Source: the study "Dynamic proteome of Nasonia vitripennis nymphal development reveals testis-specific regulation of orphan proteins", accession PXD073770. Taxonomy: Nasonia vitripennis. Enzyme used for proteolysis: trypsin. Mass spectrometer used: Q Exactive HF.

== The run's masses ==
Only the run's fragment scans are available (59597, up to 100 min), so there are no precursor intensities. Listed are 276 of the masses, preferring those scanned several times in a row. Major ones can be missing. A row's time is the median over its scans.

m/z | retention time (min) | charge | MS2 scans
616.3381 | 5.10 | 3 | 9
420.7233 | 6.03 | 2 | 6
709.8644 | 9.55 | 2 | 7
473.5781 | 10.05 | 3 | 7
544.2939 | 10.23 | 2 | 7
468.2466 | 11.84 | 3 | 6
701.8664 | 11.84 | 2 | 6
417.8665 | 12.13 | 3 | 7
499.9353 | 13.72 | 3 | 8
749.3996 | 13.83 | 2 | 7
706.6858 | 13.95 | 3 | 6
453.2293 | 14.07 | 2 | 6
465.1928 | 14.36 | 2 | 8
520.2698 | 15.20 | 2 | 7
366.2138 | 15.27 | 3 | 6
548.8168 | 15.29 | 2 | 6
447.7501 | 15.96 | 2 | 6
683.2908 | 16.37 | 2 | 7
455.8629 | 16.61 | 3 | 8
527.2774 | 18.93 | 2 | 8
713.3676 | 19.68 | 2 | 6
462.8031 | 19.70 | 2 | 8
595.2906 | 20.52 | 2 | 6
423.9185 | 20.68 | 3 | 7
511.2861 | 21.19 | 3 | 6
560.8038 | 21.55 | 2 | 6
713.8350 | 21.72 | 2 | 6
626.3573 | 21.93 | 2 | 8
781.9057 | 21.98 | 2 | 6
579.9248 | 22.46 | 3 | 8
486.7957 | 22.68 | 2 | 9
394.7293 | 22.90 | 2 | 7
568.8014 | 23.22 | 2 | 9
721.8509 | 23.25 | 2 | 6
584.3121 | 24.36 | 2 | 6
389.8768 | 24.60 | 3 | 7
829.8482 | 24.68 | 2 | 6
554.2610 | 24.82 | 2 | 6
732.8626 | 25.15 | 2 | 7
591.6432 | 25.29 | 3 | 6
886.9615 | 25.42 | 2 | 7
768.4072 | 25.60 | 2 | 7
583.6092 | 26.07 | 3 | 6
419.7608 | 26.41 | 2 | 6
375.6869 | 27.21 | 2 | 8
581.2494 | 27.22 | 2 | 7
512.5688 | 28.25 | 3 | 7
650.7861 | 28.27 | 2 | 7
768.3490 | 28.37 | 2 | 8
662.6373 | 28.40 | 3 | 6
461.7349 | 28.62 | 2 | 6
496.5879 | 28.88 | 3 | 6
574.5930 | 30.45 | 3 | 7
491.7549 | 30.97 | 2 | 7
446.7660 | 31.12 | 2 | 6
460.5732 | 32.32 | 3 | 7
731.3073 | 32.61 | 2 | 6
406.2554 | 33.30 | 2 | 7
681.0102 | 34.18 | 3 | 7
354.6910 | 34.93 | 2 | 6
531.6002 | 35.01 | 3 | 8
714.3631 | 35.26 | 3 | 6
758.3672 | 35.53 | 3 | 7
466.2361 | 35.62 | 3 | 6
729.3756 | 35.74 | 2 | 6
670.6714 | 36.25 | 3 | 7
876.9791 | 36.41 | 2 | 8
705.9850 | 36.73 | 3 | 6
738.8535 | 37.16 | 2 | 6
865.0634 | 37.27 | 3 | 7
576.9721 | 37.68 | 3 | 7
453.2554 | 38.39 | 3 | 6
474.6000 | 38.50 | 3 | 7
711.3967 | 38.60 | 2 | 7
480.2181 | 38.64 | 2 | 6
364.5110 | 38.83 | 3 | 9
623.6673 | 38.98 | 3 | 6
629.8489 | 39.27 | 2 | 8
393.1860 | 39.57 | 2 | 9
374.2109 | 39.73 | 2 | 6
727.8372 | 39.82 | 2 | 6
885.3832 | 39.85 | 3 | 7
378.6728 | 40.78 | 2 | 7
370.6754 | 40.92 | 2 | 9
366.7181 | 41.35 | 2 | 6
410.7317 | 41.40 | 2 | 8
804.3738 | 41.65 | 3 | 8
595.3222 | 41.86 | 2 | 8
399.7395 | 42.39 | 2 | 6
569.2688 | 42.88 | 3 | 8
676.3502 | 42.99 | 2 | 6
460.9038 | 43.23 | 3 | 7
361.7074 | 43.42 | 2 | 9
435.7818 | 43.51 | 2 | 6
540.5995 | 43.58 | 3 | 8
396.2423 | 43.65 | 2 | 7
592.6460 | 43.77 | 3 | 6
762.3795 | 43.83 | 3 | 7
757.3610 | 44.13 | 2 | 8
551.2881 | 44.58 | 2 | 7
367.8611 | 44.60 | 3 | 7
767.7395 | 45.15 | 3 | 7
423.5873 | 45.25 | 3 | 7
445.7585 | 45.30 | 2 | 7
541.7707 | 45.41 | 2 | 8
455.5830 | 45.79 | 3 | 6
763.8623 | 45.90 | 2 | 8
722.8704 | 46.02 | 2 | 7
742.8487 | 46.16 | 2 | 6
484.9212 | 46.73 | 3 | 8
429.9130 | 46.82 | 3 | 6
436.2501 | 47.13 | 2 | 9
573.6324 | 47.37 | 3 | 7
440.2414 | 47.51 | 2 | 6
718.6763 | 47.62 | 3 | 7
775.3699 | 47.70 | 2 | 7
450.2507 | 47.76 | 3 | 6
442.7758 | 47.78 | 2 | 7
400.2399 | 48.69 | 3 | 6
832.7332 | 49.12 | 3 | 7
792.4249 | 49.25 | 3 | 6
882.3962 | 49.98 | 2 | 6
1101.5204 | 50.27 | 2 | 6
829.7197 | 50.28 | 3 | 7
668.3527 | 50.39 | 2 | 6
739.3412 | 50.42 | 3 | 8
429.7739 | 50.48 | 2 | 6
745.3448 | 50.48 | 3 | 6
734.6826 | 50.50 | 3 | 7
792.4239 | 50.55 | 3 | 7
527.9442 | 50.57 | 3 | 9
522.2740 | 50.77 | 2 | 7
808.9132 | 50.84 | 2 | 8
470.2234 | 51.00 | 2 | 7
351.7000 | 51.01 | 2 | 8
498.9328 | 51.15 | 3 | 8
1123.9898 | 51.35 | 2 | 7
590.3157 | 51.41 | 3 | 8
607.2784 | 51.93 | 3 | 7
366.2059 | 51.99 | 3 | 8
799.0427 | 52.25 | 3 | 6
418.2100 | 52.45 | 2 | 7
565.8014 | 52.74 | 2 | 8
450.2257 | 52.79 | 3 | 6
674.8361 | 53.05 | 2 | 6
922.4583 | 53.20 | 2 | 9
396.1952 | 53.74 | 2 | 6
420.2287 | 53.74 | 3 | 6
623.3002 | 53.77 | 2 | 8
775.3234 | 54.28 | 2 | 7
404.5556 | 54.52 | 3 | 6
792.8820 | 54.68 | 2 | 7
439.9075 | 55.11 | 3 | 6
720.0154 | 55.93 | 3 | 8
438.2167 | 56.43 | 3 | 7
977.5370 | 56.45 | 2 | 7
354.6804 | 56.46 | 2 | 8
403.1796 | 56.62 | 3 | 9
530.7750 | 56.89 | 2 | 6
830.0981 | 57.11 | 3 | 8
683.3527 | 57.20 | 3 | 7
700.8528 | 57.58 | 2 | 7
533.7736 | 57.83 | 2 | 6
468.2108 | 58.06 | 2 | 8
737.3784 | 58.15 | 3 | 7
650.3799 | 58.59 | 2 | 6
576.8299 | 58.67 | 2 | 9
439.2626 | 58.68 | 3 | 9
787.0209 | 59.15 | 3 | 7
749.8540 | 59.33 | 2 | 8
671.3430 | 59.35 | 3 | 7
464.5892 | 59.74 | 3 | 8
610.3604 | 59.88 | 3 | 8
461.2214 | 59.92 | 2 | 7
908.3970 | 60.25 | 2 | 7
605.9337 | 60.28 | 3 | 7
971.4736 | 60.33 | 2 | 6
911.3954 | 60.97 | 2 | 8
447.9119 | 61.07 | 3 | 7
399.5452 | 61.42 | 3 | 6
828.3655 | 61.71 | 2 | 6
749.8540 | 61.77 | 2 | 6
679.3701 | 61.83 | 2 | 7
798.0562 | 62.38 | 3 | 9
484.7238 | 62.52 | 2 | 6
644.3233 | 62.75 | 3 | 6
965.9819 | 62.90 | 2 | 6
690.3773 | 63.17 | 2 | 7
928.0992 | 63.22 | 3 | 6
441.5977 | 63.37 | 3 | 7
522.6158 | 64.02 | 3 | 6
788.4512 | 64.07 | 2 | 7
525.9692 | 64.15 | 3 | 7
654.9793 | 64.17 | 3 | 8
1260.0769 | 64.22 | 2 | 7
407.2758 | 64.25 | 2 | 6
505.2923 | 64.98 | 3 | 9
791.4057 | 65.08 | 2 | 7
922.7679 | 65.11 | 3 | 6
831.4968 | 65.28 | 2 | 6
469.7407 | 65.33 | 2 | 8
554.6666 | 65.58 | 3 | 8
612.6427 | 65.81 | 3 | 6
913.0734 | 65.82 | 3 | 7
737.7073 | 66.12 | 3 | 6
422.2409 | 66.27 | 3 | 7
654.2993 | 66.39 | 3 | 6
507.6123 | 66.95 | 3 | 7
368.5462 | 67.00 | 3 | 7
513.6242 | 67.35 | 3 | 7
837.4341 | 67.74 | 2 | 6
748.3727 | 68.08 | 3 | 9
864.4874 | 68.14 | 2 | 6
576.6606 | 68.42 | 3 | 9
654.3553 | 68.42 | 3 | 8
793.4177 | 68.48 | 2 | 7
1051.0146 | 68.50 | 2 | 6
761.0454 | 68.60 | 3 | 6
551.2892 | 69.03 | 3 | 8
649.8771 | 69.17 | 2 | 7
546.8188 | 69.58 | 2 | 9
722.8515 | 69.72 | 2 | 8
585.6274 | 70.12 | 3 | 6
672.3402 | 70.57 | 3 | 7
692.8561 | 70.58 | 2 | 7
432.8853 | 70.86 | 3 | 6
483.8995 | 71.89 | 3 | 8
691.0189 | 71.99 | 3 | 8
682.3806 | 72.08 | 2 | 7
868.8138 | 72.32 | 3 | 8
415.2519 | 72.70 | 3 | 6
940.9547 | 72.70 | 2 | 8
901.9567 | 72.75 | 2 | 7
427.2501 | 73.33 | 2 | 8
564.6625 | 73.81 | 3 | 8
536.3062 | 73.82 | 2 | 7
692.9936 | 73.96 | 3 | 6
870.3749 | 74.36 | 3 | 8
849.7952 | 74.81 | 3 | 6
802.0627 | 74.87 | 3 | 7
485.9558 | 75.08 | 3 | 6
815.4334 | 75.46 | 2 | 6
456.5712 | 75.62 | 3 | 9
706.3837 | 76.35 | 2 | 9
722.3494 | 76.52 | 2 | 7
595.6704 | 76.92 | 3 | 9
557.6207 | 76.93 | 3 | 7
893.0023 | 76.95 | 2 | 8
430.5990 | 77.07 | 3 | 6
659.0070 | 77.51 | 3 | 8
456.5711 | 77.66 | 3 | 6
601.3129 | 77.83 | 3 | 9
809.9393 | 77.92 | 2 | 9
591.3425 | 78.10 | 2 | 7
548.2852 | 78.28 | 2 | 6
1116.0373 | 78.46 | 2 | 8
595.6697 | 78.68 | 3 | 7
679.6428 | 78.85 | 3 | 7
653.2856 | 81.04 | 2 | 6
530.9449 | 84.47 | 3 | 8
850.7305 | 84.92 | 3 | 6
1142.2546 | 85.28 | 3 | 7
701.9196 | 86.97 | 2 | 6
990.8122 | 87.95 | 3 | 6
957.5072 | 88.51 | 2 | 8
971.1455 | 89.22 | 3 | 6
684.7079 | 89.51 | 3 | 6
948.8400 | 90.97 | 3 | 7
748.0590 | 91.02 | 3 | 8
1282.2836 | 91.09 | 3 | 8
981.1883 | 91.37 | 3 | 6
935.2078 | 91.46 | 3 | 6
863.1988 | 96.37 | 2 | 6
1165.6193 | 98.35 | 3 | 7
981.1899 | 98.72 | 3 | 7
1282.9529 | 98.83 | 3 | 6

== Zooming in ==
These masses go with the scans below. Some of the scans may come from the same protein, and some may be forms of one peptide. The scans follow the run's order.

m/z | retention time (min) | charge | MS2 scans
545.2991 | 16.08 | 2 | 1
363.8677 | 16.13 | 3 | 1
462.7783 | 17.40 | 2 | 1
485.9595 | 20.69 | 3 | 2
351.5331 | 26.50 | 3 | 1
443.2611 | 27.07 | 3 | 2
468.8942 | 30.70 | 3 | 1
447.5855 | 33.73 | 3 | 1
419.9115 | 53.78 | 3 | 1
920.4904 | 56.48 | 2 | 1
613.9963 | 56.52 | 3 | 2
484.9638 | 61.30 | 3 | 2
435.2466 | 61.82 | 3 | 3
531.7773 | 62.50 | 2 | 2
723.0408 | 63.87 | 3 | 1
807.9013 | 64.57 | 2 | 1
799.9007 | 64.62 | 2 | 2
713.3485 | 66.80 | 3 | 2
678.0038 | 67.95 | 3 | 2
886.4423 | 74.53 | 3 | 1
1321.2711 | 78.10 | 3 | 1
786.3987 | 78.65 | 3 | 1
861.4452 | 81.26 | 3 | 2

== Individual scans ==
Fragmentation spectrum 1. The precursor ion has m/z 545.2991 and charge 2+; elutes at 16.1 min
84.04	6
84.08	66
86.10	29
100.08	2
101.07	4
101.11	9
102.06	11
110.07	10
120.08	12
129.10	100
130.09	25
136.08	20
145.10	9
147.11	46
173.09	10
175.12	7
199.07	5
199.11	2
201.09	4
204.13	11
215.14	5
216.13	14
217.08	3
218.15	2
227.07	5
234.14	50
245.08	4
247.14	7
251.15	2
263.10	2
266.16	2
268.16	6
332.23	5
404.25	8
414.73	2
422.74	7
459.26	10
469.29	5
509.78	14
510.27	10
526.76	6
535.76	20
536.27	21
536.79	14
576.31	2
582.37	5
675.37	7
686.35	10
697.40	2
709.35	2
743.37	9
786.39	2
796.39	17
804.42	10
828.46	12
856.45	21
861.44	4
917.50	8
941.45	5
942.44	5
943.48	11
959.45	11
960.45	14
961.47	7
Putative peptide: ATIERDGISK - 99%
Protein: Aconitate hydratase, mitochondrial (A0A7M7IW42)
Peak identities: 84.04 = immonium E-H2O, 84.08 = immonium K-NH3, 86.10 = immonium L/I, 101.11 = immonium K, 102.06 = immonium E, 129.10 = y1-H2O, 130.09 = y1-NH3, 145.10 = a2, 147.11 = y1, 173.09 = b2, 216.13 = y2-H2O, 234.14 = y2, 268.16 = b3-H2O, 404.25 = y4, 459.26 = y8(2+), 509.78 = y9(2+), 536.79 = precursor-NH3(2+), 675.37 = y6, 686.35 = b6, 743.37 = b7, 804.42 = y7, 828.46 = a8, 856.45 = b8, 917.50 = y8, 943.48 = b9

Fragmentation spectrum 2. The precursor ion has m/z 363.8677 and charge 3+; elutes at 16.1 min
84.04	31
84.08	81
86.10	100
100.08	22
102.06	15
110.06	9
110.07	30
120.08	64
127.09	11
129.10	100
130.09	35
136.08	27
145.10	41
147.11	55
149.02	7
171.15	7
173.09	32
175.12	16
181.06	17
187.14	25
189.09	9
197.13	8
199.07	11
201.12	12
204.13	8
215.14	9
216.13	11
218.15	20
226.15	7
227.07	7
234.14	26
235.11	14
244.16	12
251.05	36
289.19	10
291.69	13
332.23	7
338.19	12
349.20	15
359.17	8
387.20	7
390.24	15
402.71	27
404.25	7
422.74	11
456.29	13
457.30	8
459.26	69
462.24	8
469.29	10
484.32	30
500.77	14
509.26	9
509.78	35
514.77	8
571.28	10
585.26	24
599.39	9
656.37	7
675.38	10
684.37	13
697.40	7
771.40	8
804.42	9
The same neutral mass as scan 1, in a different charge state and at about the same time. Recurring here: that scan's b2, y1, y2, y4, y6, y7, y8(2+) and y9(2+).
Putative peptide: ATIERDGISK - 99%
Protein: Aconitate hydratase, mitochondrial (A0A7M7IW42)
Peak identities: 84.04 = immonium E-H2O, 84.08 = immonium K-NH3, 86.10 = immonium L/I, 102.06 = immonium E, 129.10 = y1-H2O, 130.09 = y1-NH3, 145.10 = a2, 147.11 = y1, 173.09 = b2, 216.13 = y2-H2O, 234.14 = y2, 338.19 = y6(2+), 402.71 = y7(2+), 404.25 = y4, 459.26 = y8(2+), 500.77 = y9-H2O(2+), 509.78 = y9(2+), 675.38 = y6, 804.42 = y7

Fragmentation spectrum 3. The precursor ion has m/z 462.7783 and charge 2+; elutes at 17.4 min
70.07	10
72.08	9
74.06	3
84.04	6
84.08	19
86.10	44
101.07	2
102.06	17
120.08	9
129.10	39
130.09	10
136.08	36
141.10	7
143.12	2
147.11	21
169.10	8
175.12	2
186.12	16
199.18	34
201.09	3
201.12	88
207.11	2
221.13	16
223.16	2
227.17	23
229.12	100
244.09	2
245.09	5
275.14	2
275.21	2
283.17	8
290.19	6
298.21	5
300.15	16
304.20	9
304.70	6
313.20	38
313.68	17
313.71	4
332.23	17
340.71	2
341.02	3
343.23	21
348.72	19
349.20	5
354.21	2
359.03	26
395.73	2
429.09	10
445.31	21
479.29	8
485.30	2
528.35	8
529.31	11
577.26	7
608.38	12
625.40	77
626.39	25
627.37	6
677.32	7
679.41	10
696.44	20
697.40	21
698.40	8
Putative peptide: DLAPGKPVK - 99%
Protein: Aconitate hydratase, mitochondrial (A0A7M7IW42)
Peak identities: 70.07 = immonium P, 72.08 = immonium V, 84.08 = immonium K-NH3, 86.10 = immonium L/I, 129.10 = y1-H2O, 130.09 = y1-NH3, 141.10 = int. AP-CO, 147.11 = y1, 169.10 = int. AP, 186.12 = int. GK, 201.12 = a2, 229.12 = b2, 283.17 = int. PGK, 300.15 = b3, 313.20 = y6(2+), 343.23 = y3, 348.72 = y7(2+), 354.21 = int. APGK, 479.29 = int. PGKPV, 528.35 = y5, 608.38 = y6-NH3, 625.40 = y6, 679.41 = y7-NH3, 696.44 = y7

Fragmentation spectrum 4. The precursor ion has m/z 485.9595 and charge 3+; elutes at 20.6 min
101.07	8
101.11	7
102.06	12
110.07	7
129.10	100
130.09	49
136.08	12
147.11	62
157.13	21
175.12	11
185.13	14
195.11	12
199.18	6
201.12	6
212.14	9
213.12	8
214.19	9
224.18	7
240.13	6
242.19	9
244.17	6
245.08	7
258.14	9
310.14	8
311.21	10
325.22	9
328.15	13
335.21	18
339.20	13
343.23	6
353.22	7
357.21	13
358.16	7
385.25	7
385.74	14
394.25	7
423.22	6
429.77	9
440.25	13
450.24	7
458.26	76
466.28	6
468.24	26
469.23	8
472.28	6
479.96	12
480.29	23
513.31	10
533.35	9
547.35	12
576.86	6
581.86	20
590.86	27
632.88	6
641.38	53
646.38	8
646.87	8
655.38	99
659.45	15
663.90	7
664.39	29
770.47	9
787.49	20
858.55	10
Putative peptide: KRLDRPLTLSEK - 99%
Protein: Aconitate hydratase, mitochondrial (A0A7M7IW42)
Peak identities: 101.11 = a1, 102.06 = immonium E, 129.10 = y1-H2O, 130.09 = y1-NH3, 147.11 = y1, 201.12 = int. LS, 258.14 = y2-H2O, 335.21 = b5(2+), 458.26 = y4-H2O, 472.28 = y8(2+), 479.96 = precursor-H2O(3+), 480.29 = precursor-NH3(3+), 513.31 = b4, 547.35 = b9(2+), 581.86 = b10-H2O(2+), 590.86 = b10(2+), 646.38 = b11-H2O(2+), 646.87 = b11-NH3(2+), 655.38 = b11(2+), 664.39 = y11(2+)

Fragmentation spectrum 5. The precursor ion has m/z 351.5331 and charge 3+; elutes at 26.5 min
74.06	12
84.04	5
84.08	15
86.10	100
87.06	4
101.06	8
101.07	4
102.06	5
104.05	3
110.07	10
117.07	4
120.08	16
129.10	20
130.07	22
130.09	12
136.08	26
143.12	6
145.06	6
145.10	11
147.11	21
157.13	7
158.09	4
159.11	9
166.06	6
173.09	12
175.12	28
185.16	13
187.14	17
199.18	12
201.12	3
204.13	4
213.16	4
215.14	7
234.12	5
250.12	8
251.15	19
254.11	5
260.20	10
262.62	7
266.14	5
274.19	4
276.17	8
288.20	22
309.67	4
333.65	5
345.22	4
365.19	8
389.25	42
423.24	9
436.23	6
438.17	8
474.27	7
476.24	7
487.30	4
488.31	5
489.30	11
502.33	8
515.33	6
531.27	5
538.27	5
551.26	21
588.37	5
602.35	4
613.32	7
Putative peptide: IHNADITLR - 99%
Protein: Developmentally-regulated GTP-binding protein 1 (100114563, A0A7M7GD29)
Peak identities: 74.06 = immonium T, 86.10 = immonium L/I, 87.06 = immonium N, 110.07 = immonium H, 158.09 = y1-NH3, 175.12 = y1, 251.15 = b2, 288.20 = y2, 365.19 = b3, 389.25 = y3, 436.23 = b4, 438.17 = int. HNAD, 502.33 = y4, 551.26 = b5

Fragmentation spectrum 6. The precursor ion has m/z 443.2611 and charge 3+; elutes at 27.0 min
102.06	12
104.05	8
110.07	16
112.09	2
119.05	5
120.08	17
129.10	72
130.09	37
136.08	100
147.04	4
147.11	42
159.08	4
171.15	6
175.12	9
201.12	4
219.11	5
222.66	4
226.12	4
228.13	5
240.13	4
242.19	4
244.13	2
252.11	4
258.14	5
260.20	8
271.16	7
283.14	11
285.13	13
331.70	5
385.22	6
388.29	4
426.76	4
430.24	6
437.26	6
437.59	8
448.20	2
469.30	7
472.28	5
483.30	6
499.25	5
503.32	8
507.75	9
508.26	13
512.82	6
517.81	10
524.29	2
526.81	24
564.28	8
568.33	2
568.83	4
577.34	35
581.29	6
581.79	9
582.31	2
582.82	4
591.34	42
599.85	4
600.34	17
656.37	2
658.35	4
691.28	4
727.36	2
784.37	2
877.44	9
Compared with scan 4, this peptide measures about 128.10 Da lighter. Shared peaks include scan 4's y1 and y8(2+). Moved by the same mass, divided by the ion's charge: that scan's b4 to 385.22 (b3 here), b5(2+) to 271.16 (b4(2+) here), b9(2+) to 483.30 (b8(2+) here), b10(2+) to 526.81 (b9(2+) here), b11(2+) to 591.34 (b10(2+) here).
Putative peptide: RLDRPLTLSEK - 99%
Protein: Aconitate hydratase, mitochondrial (A0A7M7IW42)
Peak identities: 102.06 = immonium E, 112.09 = immonium R-NH3, 129.10 = y1-H2O, 130.09 = y1-NH3, 147.11 = y1, 258.14 = y2-H2O, 271.16 = b4(2+), 385.22 = b3, 426.76 = b7(2+), 437.26 = precursor-H2O(3+), 437.59 = precursor-H2O(3+) isotope, 472.28 = y8(2+), 483.30 = b8(2+), 517.81 = b9-H2O(2+), 524.29 = b4-NH3, 526.81 = b9(2+), 577.34 = y10-H2O(2+), 582.82 = b10-NH3(2+), 591.34 = b10(2+)

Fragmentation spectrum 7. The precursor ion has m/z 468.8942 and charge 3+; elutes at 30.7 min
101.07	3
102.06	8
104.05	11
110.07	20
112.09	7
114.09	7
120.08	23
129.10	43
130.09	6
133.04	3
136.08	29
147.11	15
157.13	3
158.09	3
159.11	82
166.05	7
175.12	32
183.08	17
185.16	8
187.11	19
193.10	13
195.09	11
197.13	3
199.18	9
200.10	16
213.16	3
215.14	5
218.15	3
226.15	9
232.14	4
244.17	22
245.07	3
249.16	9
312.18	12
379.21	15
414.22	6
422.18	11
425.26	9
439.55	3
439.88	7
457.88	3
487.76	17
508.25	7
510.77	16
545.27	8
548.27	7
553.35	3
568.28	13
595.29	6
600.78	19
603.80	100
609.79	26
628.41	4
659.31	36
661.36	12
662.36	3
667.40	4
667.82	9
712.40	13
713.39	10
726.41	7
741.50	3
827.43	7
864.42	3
Putative peptide: SVEDFC[Carbamidomethyl]NKLHR - 99%
Protein: Developmentally-regulated GTP-binding protein 1 (100114563, A0A7M7GD29)
Peak identities: 102.06 = immonium E, 110.07 = immonium H, 112.09 = immonium R-NH3, 120.08 = immonium F, 133.04 = immonium C(cam), 158.09 = y1-NH3, 159.11 = a2, 175.12 = y1, 187.11 = b2, 312.18 = y2, 414.22 = y6(2+), 425.26 = y3, 439.88 = y10(3+), 487.76 = y7(2+), 545.27 = y8(2+), 553.35 = y4, 600.78 = y9-H2O(2+), 609.79 = y9(2+), 659.31 = y10(2+), 667.40 = y5, 827.43 = y6

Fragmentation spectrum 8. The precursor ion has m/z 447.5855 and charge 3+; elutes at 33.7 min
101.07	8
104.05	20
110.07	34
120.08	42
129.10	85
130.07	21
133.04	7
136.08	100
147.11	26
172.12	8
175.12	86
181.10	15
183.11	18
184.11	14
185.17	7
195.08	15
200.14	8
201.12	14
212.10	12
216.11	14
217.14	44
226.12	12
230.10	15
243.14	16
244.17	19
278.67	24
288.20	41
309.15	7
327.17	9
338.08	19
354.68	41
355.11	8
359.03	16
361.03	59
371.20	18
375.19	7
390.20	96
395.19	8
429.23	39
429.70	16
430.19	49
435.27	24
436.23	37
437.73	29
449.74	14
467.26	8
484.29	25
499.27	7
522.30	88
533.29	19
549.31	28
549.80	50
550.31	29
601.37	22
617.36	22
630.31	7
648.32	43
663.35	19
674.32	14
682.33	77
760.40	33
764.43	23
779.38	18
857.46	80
Putative peptide: LNKQPPNINFR - 99%
Protein: Developmentally-regulated GTP-binding protein 1 (100114563, A0A7M7GD29)
Peak identities: 101.07 = immonium Q, 120.08 = immonium F, 175.12 = y1, 200.14 = a2, 309.15 = int. PPN, 371.20 = int. NKQ, 429.23 = y7(2+), 436.23 = y3, 467.26 = b4-NH3, 484.29 = b4, 549.31 = y4, 663.35 = y5, 760.40 = y6, 857.46 = y7

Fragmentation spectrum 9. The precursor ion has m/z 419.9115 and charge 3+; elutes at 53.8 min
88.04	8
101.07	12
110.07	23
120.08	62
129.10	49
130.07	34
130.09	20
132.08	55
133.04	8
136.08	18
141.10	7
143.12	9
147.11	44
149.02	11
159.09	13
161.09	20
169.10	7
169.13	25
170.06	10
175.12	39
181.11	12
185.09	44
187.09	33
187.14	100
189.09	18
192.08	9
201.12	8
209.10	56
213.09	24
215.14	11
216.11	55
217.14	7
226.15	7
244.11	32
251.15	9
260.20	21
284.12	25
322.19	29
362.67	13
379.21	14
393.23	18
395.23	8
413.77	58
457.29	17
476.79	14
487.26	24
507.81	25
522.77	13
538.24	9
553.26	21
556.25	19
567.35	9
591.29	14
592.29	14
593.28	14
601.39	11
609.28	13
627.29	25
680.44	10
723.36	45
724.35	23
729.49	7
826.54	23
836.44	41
Putative peptide: GWTSPKDIILK - 99%
Protein: Aconitate hydratase, mitochondrial (A0A7M7IW42)
Peak identities: 88.04 = immonium D, 129.10 = y1-H2O, 130.09 = y1-NH3, 147.11 = y1, 159.09 = immonium W, 187.14 = y3(2+), 216.11 = a2, 244.11 = b2, 260.20 = y2, 413.77 = y7(2+), 457.29 = y8(2+), 507.81 = y9(2+), 567.35 = int. PKDII, 601.39 = y5, 729.49 = y6, 826.54 = y7
Further peaks fit a co-eluting peptide: TIAHLGLC[Carbamidomethyl]AFR, 3+, precursor 420.23. Ions: 175.12 = y1, 215.14 = b2, 322.19 = y2, 393.23 = y3, 553.26 = y4, 723.36 = y6, 836.44 = y7

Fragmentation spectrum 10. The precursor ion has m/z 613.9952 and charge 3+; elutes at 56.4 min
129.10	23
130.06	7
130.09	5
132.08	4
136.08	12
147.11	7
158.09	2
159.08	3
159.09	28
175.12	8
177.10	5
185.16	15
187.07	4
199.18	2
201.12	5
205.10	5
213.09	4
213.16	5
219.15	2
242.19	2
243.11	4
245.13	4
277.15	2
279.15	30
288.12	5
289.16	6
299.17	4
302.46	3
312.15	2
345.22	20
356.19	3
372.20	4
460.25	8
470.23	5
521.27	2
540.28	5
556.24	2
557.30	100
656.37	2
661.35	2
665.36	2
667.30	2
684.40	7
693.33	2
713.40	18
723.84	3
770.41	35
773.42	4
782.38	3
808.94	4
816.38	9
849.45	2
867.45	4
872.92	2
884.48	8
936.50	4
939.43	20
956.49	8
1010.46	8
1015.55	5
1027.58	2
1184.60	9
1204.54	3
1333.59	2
Putative peptide: IKNQLTGEWGGVPDVAR - 99%
Protein: Aconitate hydratase, mitochondrial (A0A7M7IW42)
Peak identities: 158.09 = y1-NH3, 159.08 = int. TG, 159.09 = immonium W, 175.12 = y1, 187.07 = int. GE, 213.09 = int. PD, 242.19 = b2, 243.11 = int. NQ, 279.15 = y5(2+), 288.12 = int. TGE, 312.15 = int. VPD, 345.22 = y3, 356.19 = int. NQL, 460.25 = y4, 540.28 = y5-NH3, 557.30 = y5, 656.37 = y6, 713.40 = y7, 770.41 = y8, 867.45 = b8-NH3, 884.48 = b8, 956.49 = y9, 1184.60 = b11

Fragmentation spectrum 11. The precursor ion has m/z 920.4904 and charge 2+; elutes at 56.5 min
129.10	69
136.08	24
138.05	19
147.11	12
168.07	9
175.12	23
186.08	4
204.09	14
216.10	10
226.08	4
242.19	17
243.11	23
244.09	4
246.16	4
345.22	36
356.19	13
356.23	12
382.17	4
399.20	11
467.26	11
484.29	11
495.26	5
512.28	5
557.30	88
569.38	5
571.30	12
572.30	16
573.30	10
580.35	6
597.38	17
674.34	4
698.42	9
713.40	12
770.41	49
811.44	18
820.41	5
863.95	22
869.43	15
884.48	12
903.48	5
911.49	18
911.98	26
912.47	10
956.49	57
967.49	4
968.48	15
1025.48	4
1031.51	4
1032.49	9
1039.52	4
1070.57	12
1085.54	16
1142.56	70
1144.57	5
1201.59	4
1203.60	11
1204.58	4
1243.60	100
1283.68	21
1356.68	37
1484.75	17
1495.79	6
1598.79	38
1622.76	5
The same neutral mass as scan 10, at another charge and at about the same time. Recurring here: that scan's b2, b8, y1, y3, y5, y7, y8 and y9.
Putative peptide: IKNQLTGEWGGVPDVAR - 99%
Protein: Aconitate hydratase, mitochondrial (A0A7M7IW42)
Peak identities: 175.12 = y1, 242.19 = b2, 243.11 = int. NQ, 246.16 = y2, 345.22 = y3, 356.19 = int. NQL, 356.23 = b3, 467.26 = b4-NH3, 484.29 = b4, 557.30 = y5, 569.38 = a5, 580.35 = b5-NH3, 597.38 = b5, 698.42 = b6, 713.40 = y7, 770.41 = y8, 863.95 = y16(2+), 884.48 = b8, 911.49 = precursor-H2O(2+), 911.98 = precursor-NH3(2+), 956.49 = y9, 1070.57 = b9, 1085.54 = y10, 1142.56 = y11, 1243.60 = y12, 1283.68 = b12, 1356.68 = y13, 1484.75 = y14, 1598.79 = y15

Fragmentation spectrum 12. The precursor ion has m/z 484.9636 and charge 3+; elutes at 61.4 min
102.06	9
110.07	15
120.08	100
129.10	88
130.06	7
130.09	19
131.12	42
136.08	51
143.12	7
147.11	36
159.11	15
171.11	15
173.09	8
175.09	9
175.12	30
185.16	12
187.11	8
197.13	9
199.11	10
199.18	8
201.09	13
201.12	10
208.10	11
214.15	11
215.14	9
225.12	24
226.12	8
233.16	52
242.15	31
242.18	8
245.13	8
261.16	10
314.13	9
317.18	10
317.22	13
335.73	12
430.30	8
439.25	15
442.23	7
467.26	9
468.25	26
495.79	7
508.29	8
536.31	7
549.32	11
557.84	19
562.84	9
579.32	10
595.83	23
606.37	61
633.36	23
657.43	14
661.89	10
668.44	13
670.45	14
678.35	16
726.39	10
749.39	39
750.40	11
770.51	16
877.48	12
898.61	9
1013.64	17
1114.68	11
Putative peptide: IQPTDKINILGLK - 99%
Protein: Aconitate hydratase, mitochondrial (A0A7M7IW42)
Peak identities: 129.10 = y1-H2O, 130.09 = y1-NH3, 147.11 = y1, 159.11 = y3(2+), 214.15 = a2, 225.12 = b2-NH3, 242.15 = b2, 242.18 = y2-H2O, 314.13 = int. PTD, 317.22 = y3, 430.30 = y4, 442.23 = int. PTDK, 557.84 = y10(2+), 606.37 = y11(2+), 657.43 = y6, 661.89 = y12-NH3(2+), 770.51 = y7, 898.61 = y8, 1013.64 = y9, 1114.68 = y10

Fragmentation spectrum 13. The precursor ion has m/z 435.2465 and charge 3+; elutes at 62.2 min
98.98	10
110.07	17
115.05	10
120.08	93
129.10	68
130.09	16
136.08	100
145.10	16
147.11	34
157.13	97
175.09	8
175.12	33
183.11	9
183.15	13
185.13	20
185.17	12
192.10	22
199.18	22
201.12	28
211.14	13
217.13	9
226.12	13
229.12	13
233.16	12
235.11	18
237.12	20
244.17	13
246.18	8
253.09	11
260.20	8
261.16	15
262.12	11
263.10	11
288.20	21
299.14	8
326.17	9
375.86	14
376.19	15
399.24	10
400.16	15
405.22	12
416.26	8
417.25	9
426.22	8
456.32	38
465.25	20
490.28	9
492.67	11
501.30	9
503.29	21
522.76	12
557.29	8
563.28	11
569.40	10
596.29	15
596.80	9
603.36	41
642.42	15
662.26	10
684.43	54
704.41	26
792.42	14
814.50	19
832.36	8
Putative peptide: LDFNPLTDKLK - 99%
Protein: Aconitate hydratase, mitochondrial (A0A7M7IW42)
Peak identities: 120.08 = immonium F, 129.10 = y1-H2O, 130.09 = y1-NH3, 147.11 = y1, 201.12 = a2, 229.12 = b2, 260.20 = y2, 376.19 = b3, 814.50 = y7

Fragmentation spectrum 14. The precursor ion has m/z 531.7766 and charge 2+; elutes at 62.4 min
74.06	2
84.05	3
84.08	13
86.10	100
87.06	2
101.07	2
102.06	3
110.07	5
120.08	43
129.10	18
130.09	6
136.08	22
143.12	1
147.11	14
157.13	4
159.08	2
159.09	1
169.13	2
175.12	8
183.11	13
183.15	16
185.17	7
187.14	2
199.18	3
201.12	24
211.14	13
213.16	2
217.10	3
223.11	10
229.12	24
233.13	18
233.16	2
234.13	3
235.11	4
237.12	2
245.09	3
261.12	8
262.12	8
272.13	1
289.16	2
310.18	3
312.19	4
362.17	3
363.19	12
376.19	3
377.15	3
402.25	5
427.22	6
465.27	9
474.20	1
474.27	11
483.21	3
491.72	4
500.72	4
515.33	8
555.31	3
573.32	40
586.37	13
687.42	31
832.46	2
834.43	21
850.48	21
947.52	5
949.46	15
Relative to scan 13, the neutral mass is about 241.18 Da lighter. The peaks in common include scan 13's b2, b3 and y1. Moved by the same mass: scan 13's y7 to 573.32 (y5 here).
Putative peptide: LDFNPLTDK - 99%
Protein: Aconitate hydratase, mitochondrial (A0A7M7IW42)
Peak identities: 74.06 = immonium T, 84.08 = immonium K-NH3, 86.10 = immonium L/I, 87.06 = immonium N, 120.08 = immonium F, 129.10 = y1-H2O, 130.09 = y1-NH3, 147.11 = y1, 201.12 = a2, 229.12 = b2, 312.19 = int. PLT, 363.19 = y3, 376.19 = b3, 377.15 = int. DFN, 427.22 = int. PLTD, 474.20 = int. DFNP, 555.31 = y5-H2O, 573.32 = y5, 834.43 = y7, 949.46 = y8
Further peaks fit a co-eluting peptide: LPYTALLNR, 2+, precursor 530.81. Ions: 175.12 = y1, 211.14 = b2, 289.16 = y2, 402.25 = y3, 515.33 = y4, 586.37 = y5, 687.42 = y6, 850.48 = y7

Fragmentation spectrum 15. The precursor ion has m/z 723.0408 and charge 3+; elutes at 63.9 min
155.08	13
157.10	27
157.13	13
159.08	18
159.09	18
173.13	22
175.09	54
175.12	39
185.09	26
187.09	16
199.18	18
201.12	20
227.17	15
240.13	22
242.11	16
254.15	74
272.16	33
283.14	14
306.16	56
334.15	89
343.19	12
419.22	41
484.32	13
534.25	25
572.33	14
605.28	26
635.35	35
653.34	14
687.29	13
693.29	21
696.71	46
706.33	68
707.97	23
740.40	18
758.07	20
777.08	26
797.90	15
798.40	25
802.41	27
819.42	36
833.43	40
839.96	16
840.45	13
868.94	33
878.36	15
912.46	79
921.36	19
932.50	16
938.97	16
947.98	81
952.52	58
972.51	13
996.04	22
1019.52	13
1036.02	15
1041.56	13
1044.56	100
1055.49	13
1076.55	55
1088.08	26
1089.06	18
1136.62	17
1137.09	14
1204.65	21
Putative peptide: ASIASAADQFKGSLLTADSNAK at M+1 - 99%
Protein: Aconitate hydratase, mitochondrial (A0A7M7IW42)
Peak identities: 159.08 = b2, 199.18 = int. LL-CO, 201.12 = y2-NH3, 227.17 = int. LL, 254.15 = b3-H2O, 272.16 = b3, 343.19 = b4, 419.22 = y4, 534.25 = y5, 605.28 = y6, 706.33 = y7, 740.40 = y14(2+), 797.90 = y15(2+), 798.40 = y15(2+) isotope, 819.42 = y8, 833.43 = y16(2+), 868.94 = y17(2+), 912.46 = y18(2+), 932.50 = y9, 938.97 = y19-H2O(2+), 947.98 = y19(2+), 1019.52 = y10, 1076.55 = y11, 1204.65 = y12

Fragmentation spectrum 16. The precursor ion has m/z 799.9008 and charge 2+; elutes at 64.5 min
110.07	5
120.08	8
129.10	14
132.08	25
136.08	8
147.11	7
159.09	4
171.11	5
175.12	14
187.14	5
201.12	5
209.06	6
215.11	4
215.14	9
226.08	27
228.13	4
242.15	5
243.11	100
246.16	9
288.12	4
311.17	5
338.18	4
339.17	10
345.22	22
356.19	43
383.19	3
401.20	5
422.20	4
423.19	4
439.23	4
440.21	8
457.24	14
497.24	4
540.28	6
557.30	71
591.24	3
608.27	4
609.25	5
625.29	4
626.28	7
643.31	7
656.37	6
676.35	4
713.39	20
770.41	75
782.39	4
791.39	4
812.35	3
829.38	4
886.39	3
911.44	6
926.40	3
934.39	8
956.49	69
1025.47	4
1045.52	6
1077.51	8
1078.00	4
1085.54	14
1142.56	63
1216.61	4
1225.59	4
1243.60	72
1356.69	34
Relative to scan 10, this peptide measures about 241.18 Da lighter. Recurring here: scan 10's y1, y3, y5, y6, y7, y8 and y9. Moved by the same mass: scan 10's b8 to 643.31 (b6 here).
Putative peptide: NQLTGEWGGVPDVAR - 99%
Protein: Aconitate hydratase, mitochondrial (A0A7M7IW42)
Peak identities: 159.09 = immonium W, 171.11 = int. VA, 175.12 = y1, 187.14 = int. LT-CO, 215.11 = a2, 215.14 = int. LT, 226.08 = b2-NH3, 242.15 = int. QL, 243.11 = b2, 246.16 = y2, 288.12 = int. TGE, 311.17 = int. GGVP, 338.18 = b3-H2O, 339.17 = b3-NH3, 345.22 = y3, 356.19 = b3, 383.19 = int. PDVA, 401.20 = int. LTGE, 439.23 = b4-H2O, 440.21 = b4-NH3, 457.24 = b4, 497.24 = b5-NH3, 540.28 = y5-NH3, 557.30 = y5, 625.29 = b6-H2O, 626.28 = b6-NH3, 643.31 = b6, 656.37 = y6, 713.39 = y7, 770.41 = y8, 812.35 = b7-NH3, 829.38 = b7, 926.40 = b9-NH3, 956.49 = y9, 1025.47 = b10-NH3, 1085.54 = y10, 1142.56 = y11, 1225.59 = y12-H2O, 1243.60 = y12, 1356.69 = y13

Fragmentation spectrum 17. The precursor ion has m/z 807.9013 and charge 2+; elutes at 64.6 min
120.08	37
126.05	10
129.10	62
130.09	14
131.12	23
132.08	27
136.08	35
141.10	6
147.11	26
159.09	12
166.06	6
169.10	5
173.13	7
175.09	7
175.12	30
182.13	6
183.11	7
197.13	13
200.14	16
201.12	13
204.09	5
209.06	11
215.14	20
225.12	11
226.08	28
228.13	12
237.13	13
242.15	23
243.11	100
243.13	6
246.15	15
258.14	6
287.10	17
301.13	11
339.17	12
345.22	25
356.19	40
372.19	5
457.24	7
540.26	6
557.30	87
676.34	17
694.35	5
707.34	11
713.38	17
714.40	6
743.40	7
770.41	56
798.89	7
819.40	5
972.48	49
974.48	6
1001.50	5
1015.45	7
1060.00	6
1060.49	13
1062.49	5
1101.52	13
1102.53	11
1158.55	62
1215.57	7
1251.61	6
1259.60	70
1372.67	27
Compared with scan 16, this peptide measures about 16.00 Da heavier. Recurring here: that scan's b3, b4, y1, y2, y3, y5, y7 and y8. Moved by the same mass: that scan's y9 to 972.48, y10 to 1101.52, y11 to 1158.55, y12 to 1259.60, y13 to 1372.67.
Putative peptide: NQLTGEW[Oxidation]GGVPDVAR - 90%
Protein: Aconitate hydratase, mitochondrial (A0A7M7IW42)
Peak identities: 159.09 = immonium W, 175.12 = y1, 197.13 = int. VP, 215.14 = int. LT, 226.08 = b2-NH3, 242.15 = int. QL, 243.11 = b2, 246.15 = y2, 339.17 = b3-NH3, 345.22 = y3, 356.19 = b3, 457.24 = b4, 557.30 = y5, 713.38 = y7, 770.41 = y8, 798.89 = precursor-H2O(2+), 972.48 = y9, 1101.52 = y10, 1158.55 = y11, 1259.60 = y12, 1372.67 = y13

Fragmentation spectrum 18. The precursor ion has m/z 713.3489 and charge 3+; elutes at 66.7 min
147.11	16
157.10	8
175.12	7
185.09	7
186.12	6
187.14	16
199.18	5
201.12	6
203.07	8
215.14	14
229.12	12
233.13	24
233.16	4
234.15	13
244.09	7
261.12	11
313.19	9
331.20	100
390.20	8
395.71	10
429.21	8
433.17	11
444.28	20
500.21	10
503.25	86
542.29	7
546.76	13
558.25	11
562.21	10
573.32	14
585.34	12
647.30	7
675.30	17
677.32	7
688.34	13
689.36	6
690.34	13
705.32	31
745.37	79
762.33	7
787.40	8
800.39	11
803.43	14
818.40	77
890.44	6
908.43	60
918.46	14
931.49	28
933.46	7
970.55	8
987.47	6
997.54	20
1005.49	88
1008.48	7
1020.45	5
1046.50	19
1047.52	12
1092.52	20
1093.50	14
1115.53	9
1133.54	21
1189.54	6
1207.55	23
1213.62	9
Putative peptide: GADGKEFLLDSPYGDELPSK - 99%
Protein: Aconitate hydratase, mitochondrial (A0A7M7IW42)
Peak identities: 147.11 = y1, 157.10 = y3-H2O(2+), 185.09 = int. SP, 186.12 = int. GK, 201.12 = int. LD-CO, 203.07 = int. DS, 229.12 = int. LD, 233.13 = int. PY-CO, 234.15 = y2, 244.09 = b3, 261.12 = int. PY, 313.19 = y3-H2O, 331.20 = y3, 390.20 = int. EFL, 429.21 = b5, 433.17 = int. PYGD, 444.28 = y4, 503.25 = y9(2+), 546.76 = y10(2+), 558.25 = b6, 562.21 = int. PYGDE, 573.32 = y5, 675.30 = int. PYGDEL, 705.32 = b7, 745.37 = y7, 800.39 = b8-H2O, 818.40 = b8, 908.43 = y8, 931.49 = b9, 987.47 = y9-H2O, 1005.49 = y9, 1046.50 = b10, 1092.52 = y10, 1115.53 = b11-H2O, 1133.54 = b11, 1189.54 = y11-H2O, 1207.55 = y11

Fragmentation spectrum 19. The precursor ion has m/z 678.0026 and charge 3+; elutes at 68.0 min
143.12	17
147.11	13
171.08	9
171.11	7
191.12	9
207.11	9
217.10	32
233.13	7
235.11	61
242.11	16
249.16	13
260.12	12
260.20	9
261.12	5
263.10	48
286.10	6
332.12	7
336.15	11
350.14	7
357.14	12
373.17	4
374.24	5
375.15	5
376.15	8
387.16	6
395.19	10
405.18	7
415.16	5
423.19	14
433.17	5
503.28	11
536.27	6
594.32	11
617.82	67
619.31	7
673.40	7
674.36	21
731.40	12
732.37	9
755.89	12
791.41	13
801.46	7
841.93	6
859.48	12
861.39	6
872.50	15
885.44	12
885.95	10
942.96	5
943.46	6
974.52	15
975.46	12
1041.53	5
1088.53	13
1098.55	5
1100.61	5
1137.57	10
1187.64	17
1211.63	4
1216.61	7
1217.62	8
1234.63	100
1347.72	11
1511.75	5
Putative peptide: FDSTAYLPYDKLDENIK - 99%
Protein: Aconitate hydratase, mitochondrial (A0A7M7IW42)
Peak identities: 147.11 = y1, 233.13 = int. PY-CO, 235.11 = a2, 242.11 = int. STA-H2O, 260.12 = int. STA, 260.20 = y2, 261.12 = int. PY, 263.10 = b2, 332.12 = b3-H2O, 336.15 = int. TAY, 350.14 = b3, 374.24 = y3, 375.15 = int. DSTA, 376.15 = int. PYD, 423.19 = int. STAY, 433.17 = b4-H2O, 503.28 = y4, 617.82 = y10(2+), 674.36 = y11(2+), 731.40 = y6, 755.89 = y12(2+), 791.41 = y13(2+), 841.93 = y14(2+), 859.48 = y7, 942.96 = y16(2+), 943.46 = y16(2+) isotope, 974.52 = y8, 1137.57 = y9, 1216.61 = y10-H2O, 1217.62 = y10-NH3, 1234.63 = y10, 1347.72 = y11

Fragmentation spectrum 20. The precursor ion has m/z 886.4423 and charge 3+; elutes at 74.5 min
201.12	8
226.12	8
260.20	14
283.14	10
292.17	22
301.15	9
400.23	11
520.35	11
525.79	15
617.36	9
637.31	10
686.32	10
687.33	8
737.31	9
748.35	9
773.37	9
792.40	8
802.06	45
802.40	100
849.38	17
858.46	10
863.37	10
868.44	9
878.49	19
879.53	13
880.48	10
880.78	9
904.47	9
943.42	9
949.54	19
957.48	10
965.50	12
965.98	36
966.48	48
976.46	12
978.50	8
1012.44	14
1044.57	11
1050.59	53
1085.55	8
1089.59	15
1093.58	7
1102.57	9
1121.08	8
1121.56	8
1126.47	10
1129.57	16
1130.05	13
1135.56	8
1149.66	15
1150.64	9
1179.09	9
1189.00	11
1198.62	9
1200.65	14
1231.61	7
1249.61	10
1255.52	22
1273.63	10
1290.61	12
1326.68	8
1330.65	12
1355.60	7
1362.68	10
Putative peptide: DGKVDTITLNHTLNEQQIEWFR - 70%
Protein: Aconitate hydratase, mitochondrial (A0A7M7IW42), if the peptide is right
Peak identities: 283.14 = b3-H2O, 301.15 = b3, 637.31 = y4, 792.40 = y12-NH3(2+), 880.78 = precursor-NH3(3+), 1129.57 = y18(2+), 1135.56 = y8, 1179.09 = y19(2+), 1249.61 = y9, 1362.68 = y10

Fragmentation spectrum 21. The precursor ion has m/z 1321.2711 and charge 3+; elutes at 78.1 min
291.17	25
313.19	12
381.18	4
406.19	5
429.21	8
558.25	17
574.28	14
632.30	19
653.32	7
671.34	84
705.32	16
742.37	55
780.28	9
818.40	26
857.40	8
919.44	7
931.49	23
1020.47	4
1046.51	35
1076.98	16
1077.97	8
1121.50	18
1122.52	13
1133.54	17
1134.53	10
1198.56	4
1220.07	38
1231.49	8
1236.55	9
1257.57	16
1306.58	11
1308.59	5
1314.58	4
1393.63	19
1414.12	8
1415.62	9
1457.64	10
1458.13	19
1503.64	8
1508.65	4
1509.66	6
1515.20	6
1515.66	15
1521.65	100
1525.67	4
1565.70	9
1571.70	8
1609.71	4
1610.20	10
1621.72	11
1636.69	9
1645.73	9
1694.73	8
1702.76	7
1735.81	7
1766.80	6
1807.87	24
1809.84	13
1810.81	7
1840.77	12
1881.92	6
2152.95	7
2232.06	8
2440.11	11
Putative peptide: GADGKEFLLDSPYGDELPSKGFDPGMDTYDAPPADGSK at M+2 - 99%
Protein: Aconitate hydratase, mitochondrial (A0A7M7IW42)
Peak identities: 291.17 = y3, 313.19 = int. PSK, 381.18 = int. DAPP, 406.19 = y4, 429.21 = b5, 558.25 = b6, 574.28 = y6, 632.30 = int. PSKGFD, 653.32 = y7-H2O, 671.34 = y7, 705.32 = b7, 742.37 = y8, 818.40 = b8, 857.40 = y9, 931.49 = b9, 1020.47 = y10, 1046.51 = b10, 1076.98 = y21(2+), 1121.50 = y11, 1133.54 = b11, 1220.07 = b23(2+), 1236.55 = y12, 1314.58 = precursor-H2O(3+), 1414.12 = y27(2+), 1457.64 = y28(2+), 1458.13 = y28(2+) isotope, 1503.64 = y15-H2O, 1521.65 = y15, 1565.70 = b15, 1571.70 = y30(2+), 1609.71 = b30(2+), 1636.69 = y16, 1694.73 = b16, 1807.87 = b17, 1840.77 = y18, 2152.95 = y21

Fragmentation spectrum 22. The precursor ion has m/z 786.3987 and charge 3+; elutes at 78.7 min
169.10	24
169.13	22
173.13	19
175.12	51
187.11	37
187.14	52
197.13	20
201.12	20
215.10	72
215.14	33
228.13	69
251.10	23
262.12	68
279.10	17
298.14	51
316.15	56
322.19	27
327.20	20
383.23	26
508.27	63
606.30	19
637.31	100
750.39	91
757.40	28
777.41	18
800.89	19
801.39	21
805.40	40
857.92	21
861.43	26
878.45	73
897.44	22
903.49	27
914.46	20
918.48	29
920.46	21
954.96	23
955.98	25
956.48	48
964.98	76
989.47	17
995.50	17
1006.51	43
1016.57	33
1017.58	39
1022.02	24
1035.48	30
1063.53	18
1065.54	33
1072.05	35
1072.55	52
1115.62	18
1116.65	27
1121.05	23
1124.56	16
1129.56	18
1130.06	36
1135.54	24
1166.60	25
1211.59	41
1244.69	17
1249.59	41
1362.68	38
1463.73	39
Putative peptide: VDTITLNHTLNEQQIEWFR - 99%
Protein: Aconitate hydratase, mitochondrial (A0A7M7IW42)
Peak identities: 175.12 = y1, 187.11 = a2, 187.14 = int. TI-CO, 197.13 = int. TI-H2O, 215.10 = b2, 215.14 = int. TI, 228.13 = int. LN, 298.14 = b3-H2O, 316.15 = b3, 322.19 = y2, 508.27 = y3, 637.31 = y4, 750.39 = y5, 757.40 = b7, 800.89 = y12(2+), 801.39 = y12(2+) isotope, 857.92 = y13(2+), 861.43 = y6-NH3, 878.45 = y6, 914.46 = y14(2+), 955.98 = y15-H2O(2+), 956.48 = y15-NH3(2+), 964.98 = y15(2+), 995.50 = b9, 1006.51 = y7, 1063.53 = y17-NH3(2+), 1072.05 = y17(2+), 1072.55 = y17(2+) isotope, 1121.05 = y18-NH3(2+), 1129.56 = y18(2+), 1130.06 = y18(2+) isotope, 1135.54 = y8, 1249.59 = y9, 1362.68 = y10, 1463.73 = y11

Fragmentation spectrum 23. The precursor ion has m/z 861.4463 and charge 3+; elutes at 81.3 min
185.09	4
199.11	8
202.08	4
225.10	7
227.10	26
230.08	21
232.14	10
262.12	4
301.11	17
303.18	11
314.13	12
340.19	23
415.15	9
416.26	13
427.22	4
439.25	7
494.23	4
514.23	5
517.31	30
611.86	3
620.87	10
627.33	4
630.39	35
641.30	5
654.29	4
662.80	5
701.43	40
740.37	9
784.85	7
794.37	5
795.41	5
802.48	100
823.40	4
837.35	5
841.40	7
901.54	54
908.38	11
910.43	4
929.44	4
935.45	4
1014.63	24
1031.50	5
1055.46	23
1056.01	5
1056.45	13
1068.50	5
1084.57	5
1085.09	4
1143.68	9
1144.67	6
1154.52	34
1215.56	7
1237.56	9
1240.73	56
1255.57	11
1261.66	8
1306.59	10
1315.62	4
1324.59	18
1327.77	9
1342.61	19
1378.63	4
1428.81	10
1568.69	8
Putative peptide: NDANPSTHAFVTSPELVTALTLAGR - 99%
Protein: Aconitate hydratase, mitochondrial (A0A7M7IW42)
Peak identities: 185.09 = int. PS, 199.11 = int. PE-CO, 202.08 = a2, 227.10 = int. PE, 230.08 = b2, 232.14 = y2, 301.11 = b3, 303.18 = y3, 314.13 = int. SPE, 340.19 = int. PEL, 415.15 = b4, 416.26 = y4, 427.22 = int. SPEL, 439.25 = int. PELV, 494.23 = int. PSTHA, 517.31 = y5, 611.86 = y12-H2O(2+), 620.87 = y12(2+), 630.39 = y6, 662.80 = b13-H2O(2+), 701.43 = y7, 784.85 = b15(2+), 802.48 = y8, 837.35 = b8, 841.40 = b16(2+), 901.54 = y9, 908.38 = b9, 1014.63 = y10, 1055.46 = b10, 1084.57 = y21(2+), 1143.68 = y11, 1154.52 = b11, 1237.56 = b12-H2O, 1240.73 = y12, 1255.57 = b12, 1324.59 = b13-H2O, 1327.77 = y13, 1342.61 = b13, 1428.81 = y14, 1568.69 = b15

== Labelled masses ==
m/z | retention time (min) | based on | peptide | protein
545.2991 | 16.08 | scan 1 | ATIERDGISK | Aconitate hydratase, mitochondrial (A0A7M7IW42)
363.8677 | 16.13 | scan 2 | ATIERDGISK | Aconitate hydratase, mitochondrial (A0A7M7IW42)
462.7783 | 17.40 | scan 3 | DLAPGKPVK | Aconitate hydratase, mitochondrial (A0A7M7IW42)
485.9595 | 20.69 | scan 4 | KRLDRPLTLSEK | Aconitate hydratase, mitochondrial (A0A7M7IW42)
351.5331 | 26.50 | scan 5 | IHNADITLR | Developmentally-regulated GTP-binding protein 1 (A0A7M7GD29)
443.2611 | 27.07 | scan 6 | RLDRPLTLSEK | Aconitate hydratase, mitochondrial (A0A7M7IW42)
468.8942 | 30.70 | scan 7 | SVEDFC[Carbamidomethyl]NKLHR | Developmentally-regulated GTP-binding protein 1 (A0A7M7GD29)
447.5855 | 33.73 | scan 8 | LNKQPPNINFR | Developmentally-regulated GTP-binding protein 1 (A0A7M7GD29)
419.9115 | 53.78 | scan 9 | GWTSPKDIILK | Aconitate hydratase, mitochondrial (A0A7M7IW42)
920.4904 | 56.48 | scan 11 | IKNQLTGEWGGVPDVAR | Aconitate hydratase, mitochondrial (A0A7M7IW42)
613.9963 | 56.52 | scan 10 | IKNQLTGEWGGVPDVAR | Aconitate hydratase, mitochondrial (A0A7M7IW42)
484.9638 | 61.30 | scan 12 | IQPTDKINILGLK | Aconitate hydratase, mitochondrial (A0A7M7IW42)
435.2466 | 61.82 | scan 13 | LDFNPLTDKLK | Aconitate hydratase, mitochondrial (A0A7M7IW42)
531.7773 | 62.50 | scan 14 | LDFNPLTDK | Aconitate hydratase, mitochondrial (A0A7M7IW42)
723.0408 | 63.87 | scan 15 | ASIASAADQFKGSLLTADSNAK at M+1 | Aconitate hydratase, mitochondrial (A0A7M7IW42)
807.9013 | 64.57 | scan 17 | NQLTGEW[Oxidation]GGVPDVAR | Aconitate hydratase, mitochondrial (A0A7M7IW42)
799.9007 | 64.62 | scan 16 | NQLTGEWGGVPDVAR | Aconitate hydratase, mitochondrial (A0A7M7IW42)
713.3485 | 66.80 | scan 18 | GADGKEFLLDSPYGDELPSK | Aconitate hydratase, mitochondrial (A0A7M7IW42)
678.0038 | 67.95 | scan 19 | FDSTAYLPYDKLDENIK | Aconitate hydratase, mitochondrial (A0A7M7IW42)
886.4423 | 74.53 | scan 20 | DGKVDTITLNHTLNEQQIEWFR (uncertain) | Aconitate hydratase, mitochondrial (A0A7M7IW42), if the peptide is right
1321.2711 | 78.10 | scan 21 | GADGKEFLLDSPYGDELPSKGFDPGMDTYDAPPADGSK at M+2 | Aconitate hydratase, mitochondrial (A0A7M7IW42)
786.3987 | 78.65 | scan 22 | VDTITLNHTLNEQQIEWFR | Aconitate hydratase, mitochondrial (A0A7M7IW42)
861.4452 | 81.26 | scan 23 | NDANPSTHAFVTSPELVTALTLAGR | Aconitate hydratase, mitochondrial (A0A7M7IW42)

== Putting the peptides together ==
- Scans 1, 2, 3, 4, 6, 9, 10, 11, 12, 13, 14, 15, 16, 17, 18, 19, 21, 22 and 23: 16 peptides of Aconitate hydratase, mitochondrial (A0A7M7IW42). These scans cover residues 42-58, 62-73, 245-255, 318-339, 431-440, 486-559, 638-654, 724-745 and 755-773 of its 788 residues. Scan 20 may belong here too.
- Scans 5, 7 and 8: 3 peptides of Developmentally-regulated GTP-binding protein 1 (100114563, A0A7M7GD29). These scans cover residues 171-181, 213-221 and 316-326 of its 367 residues.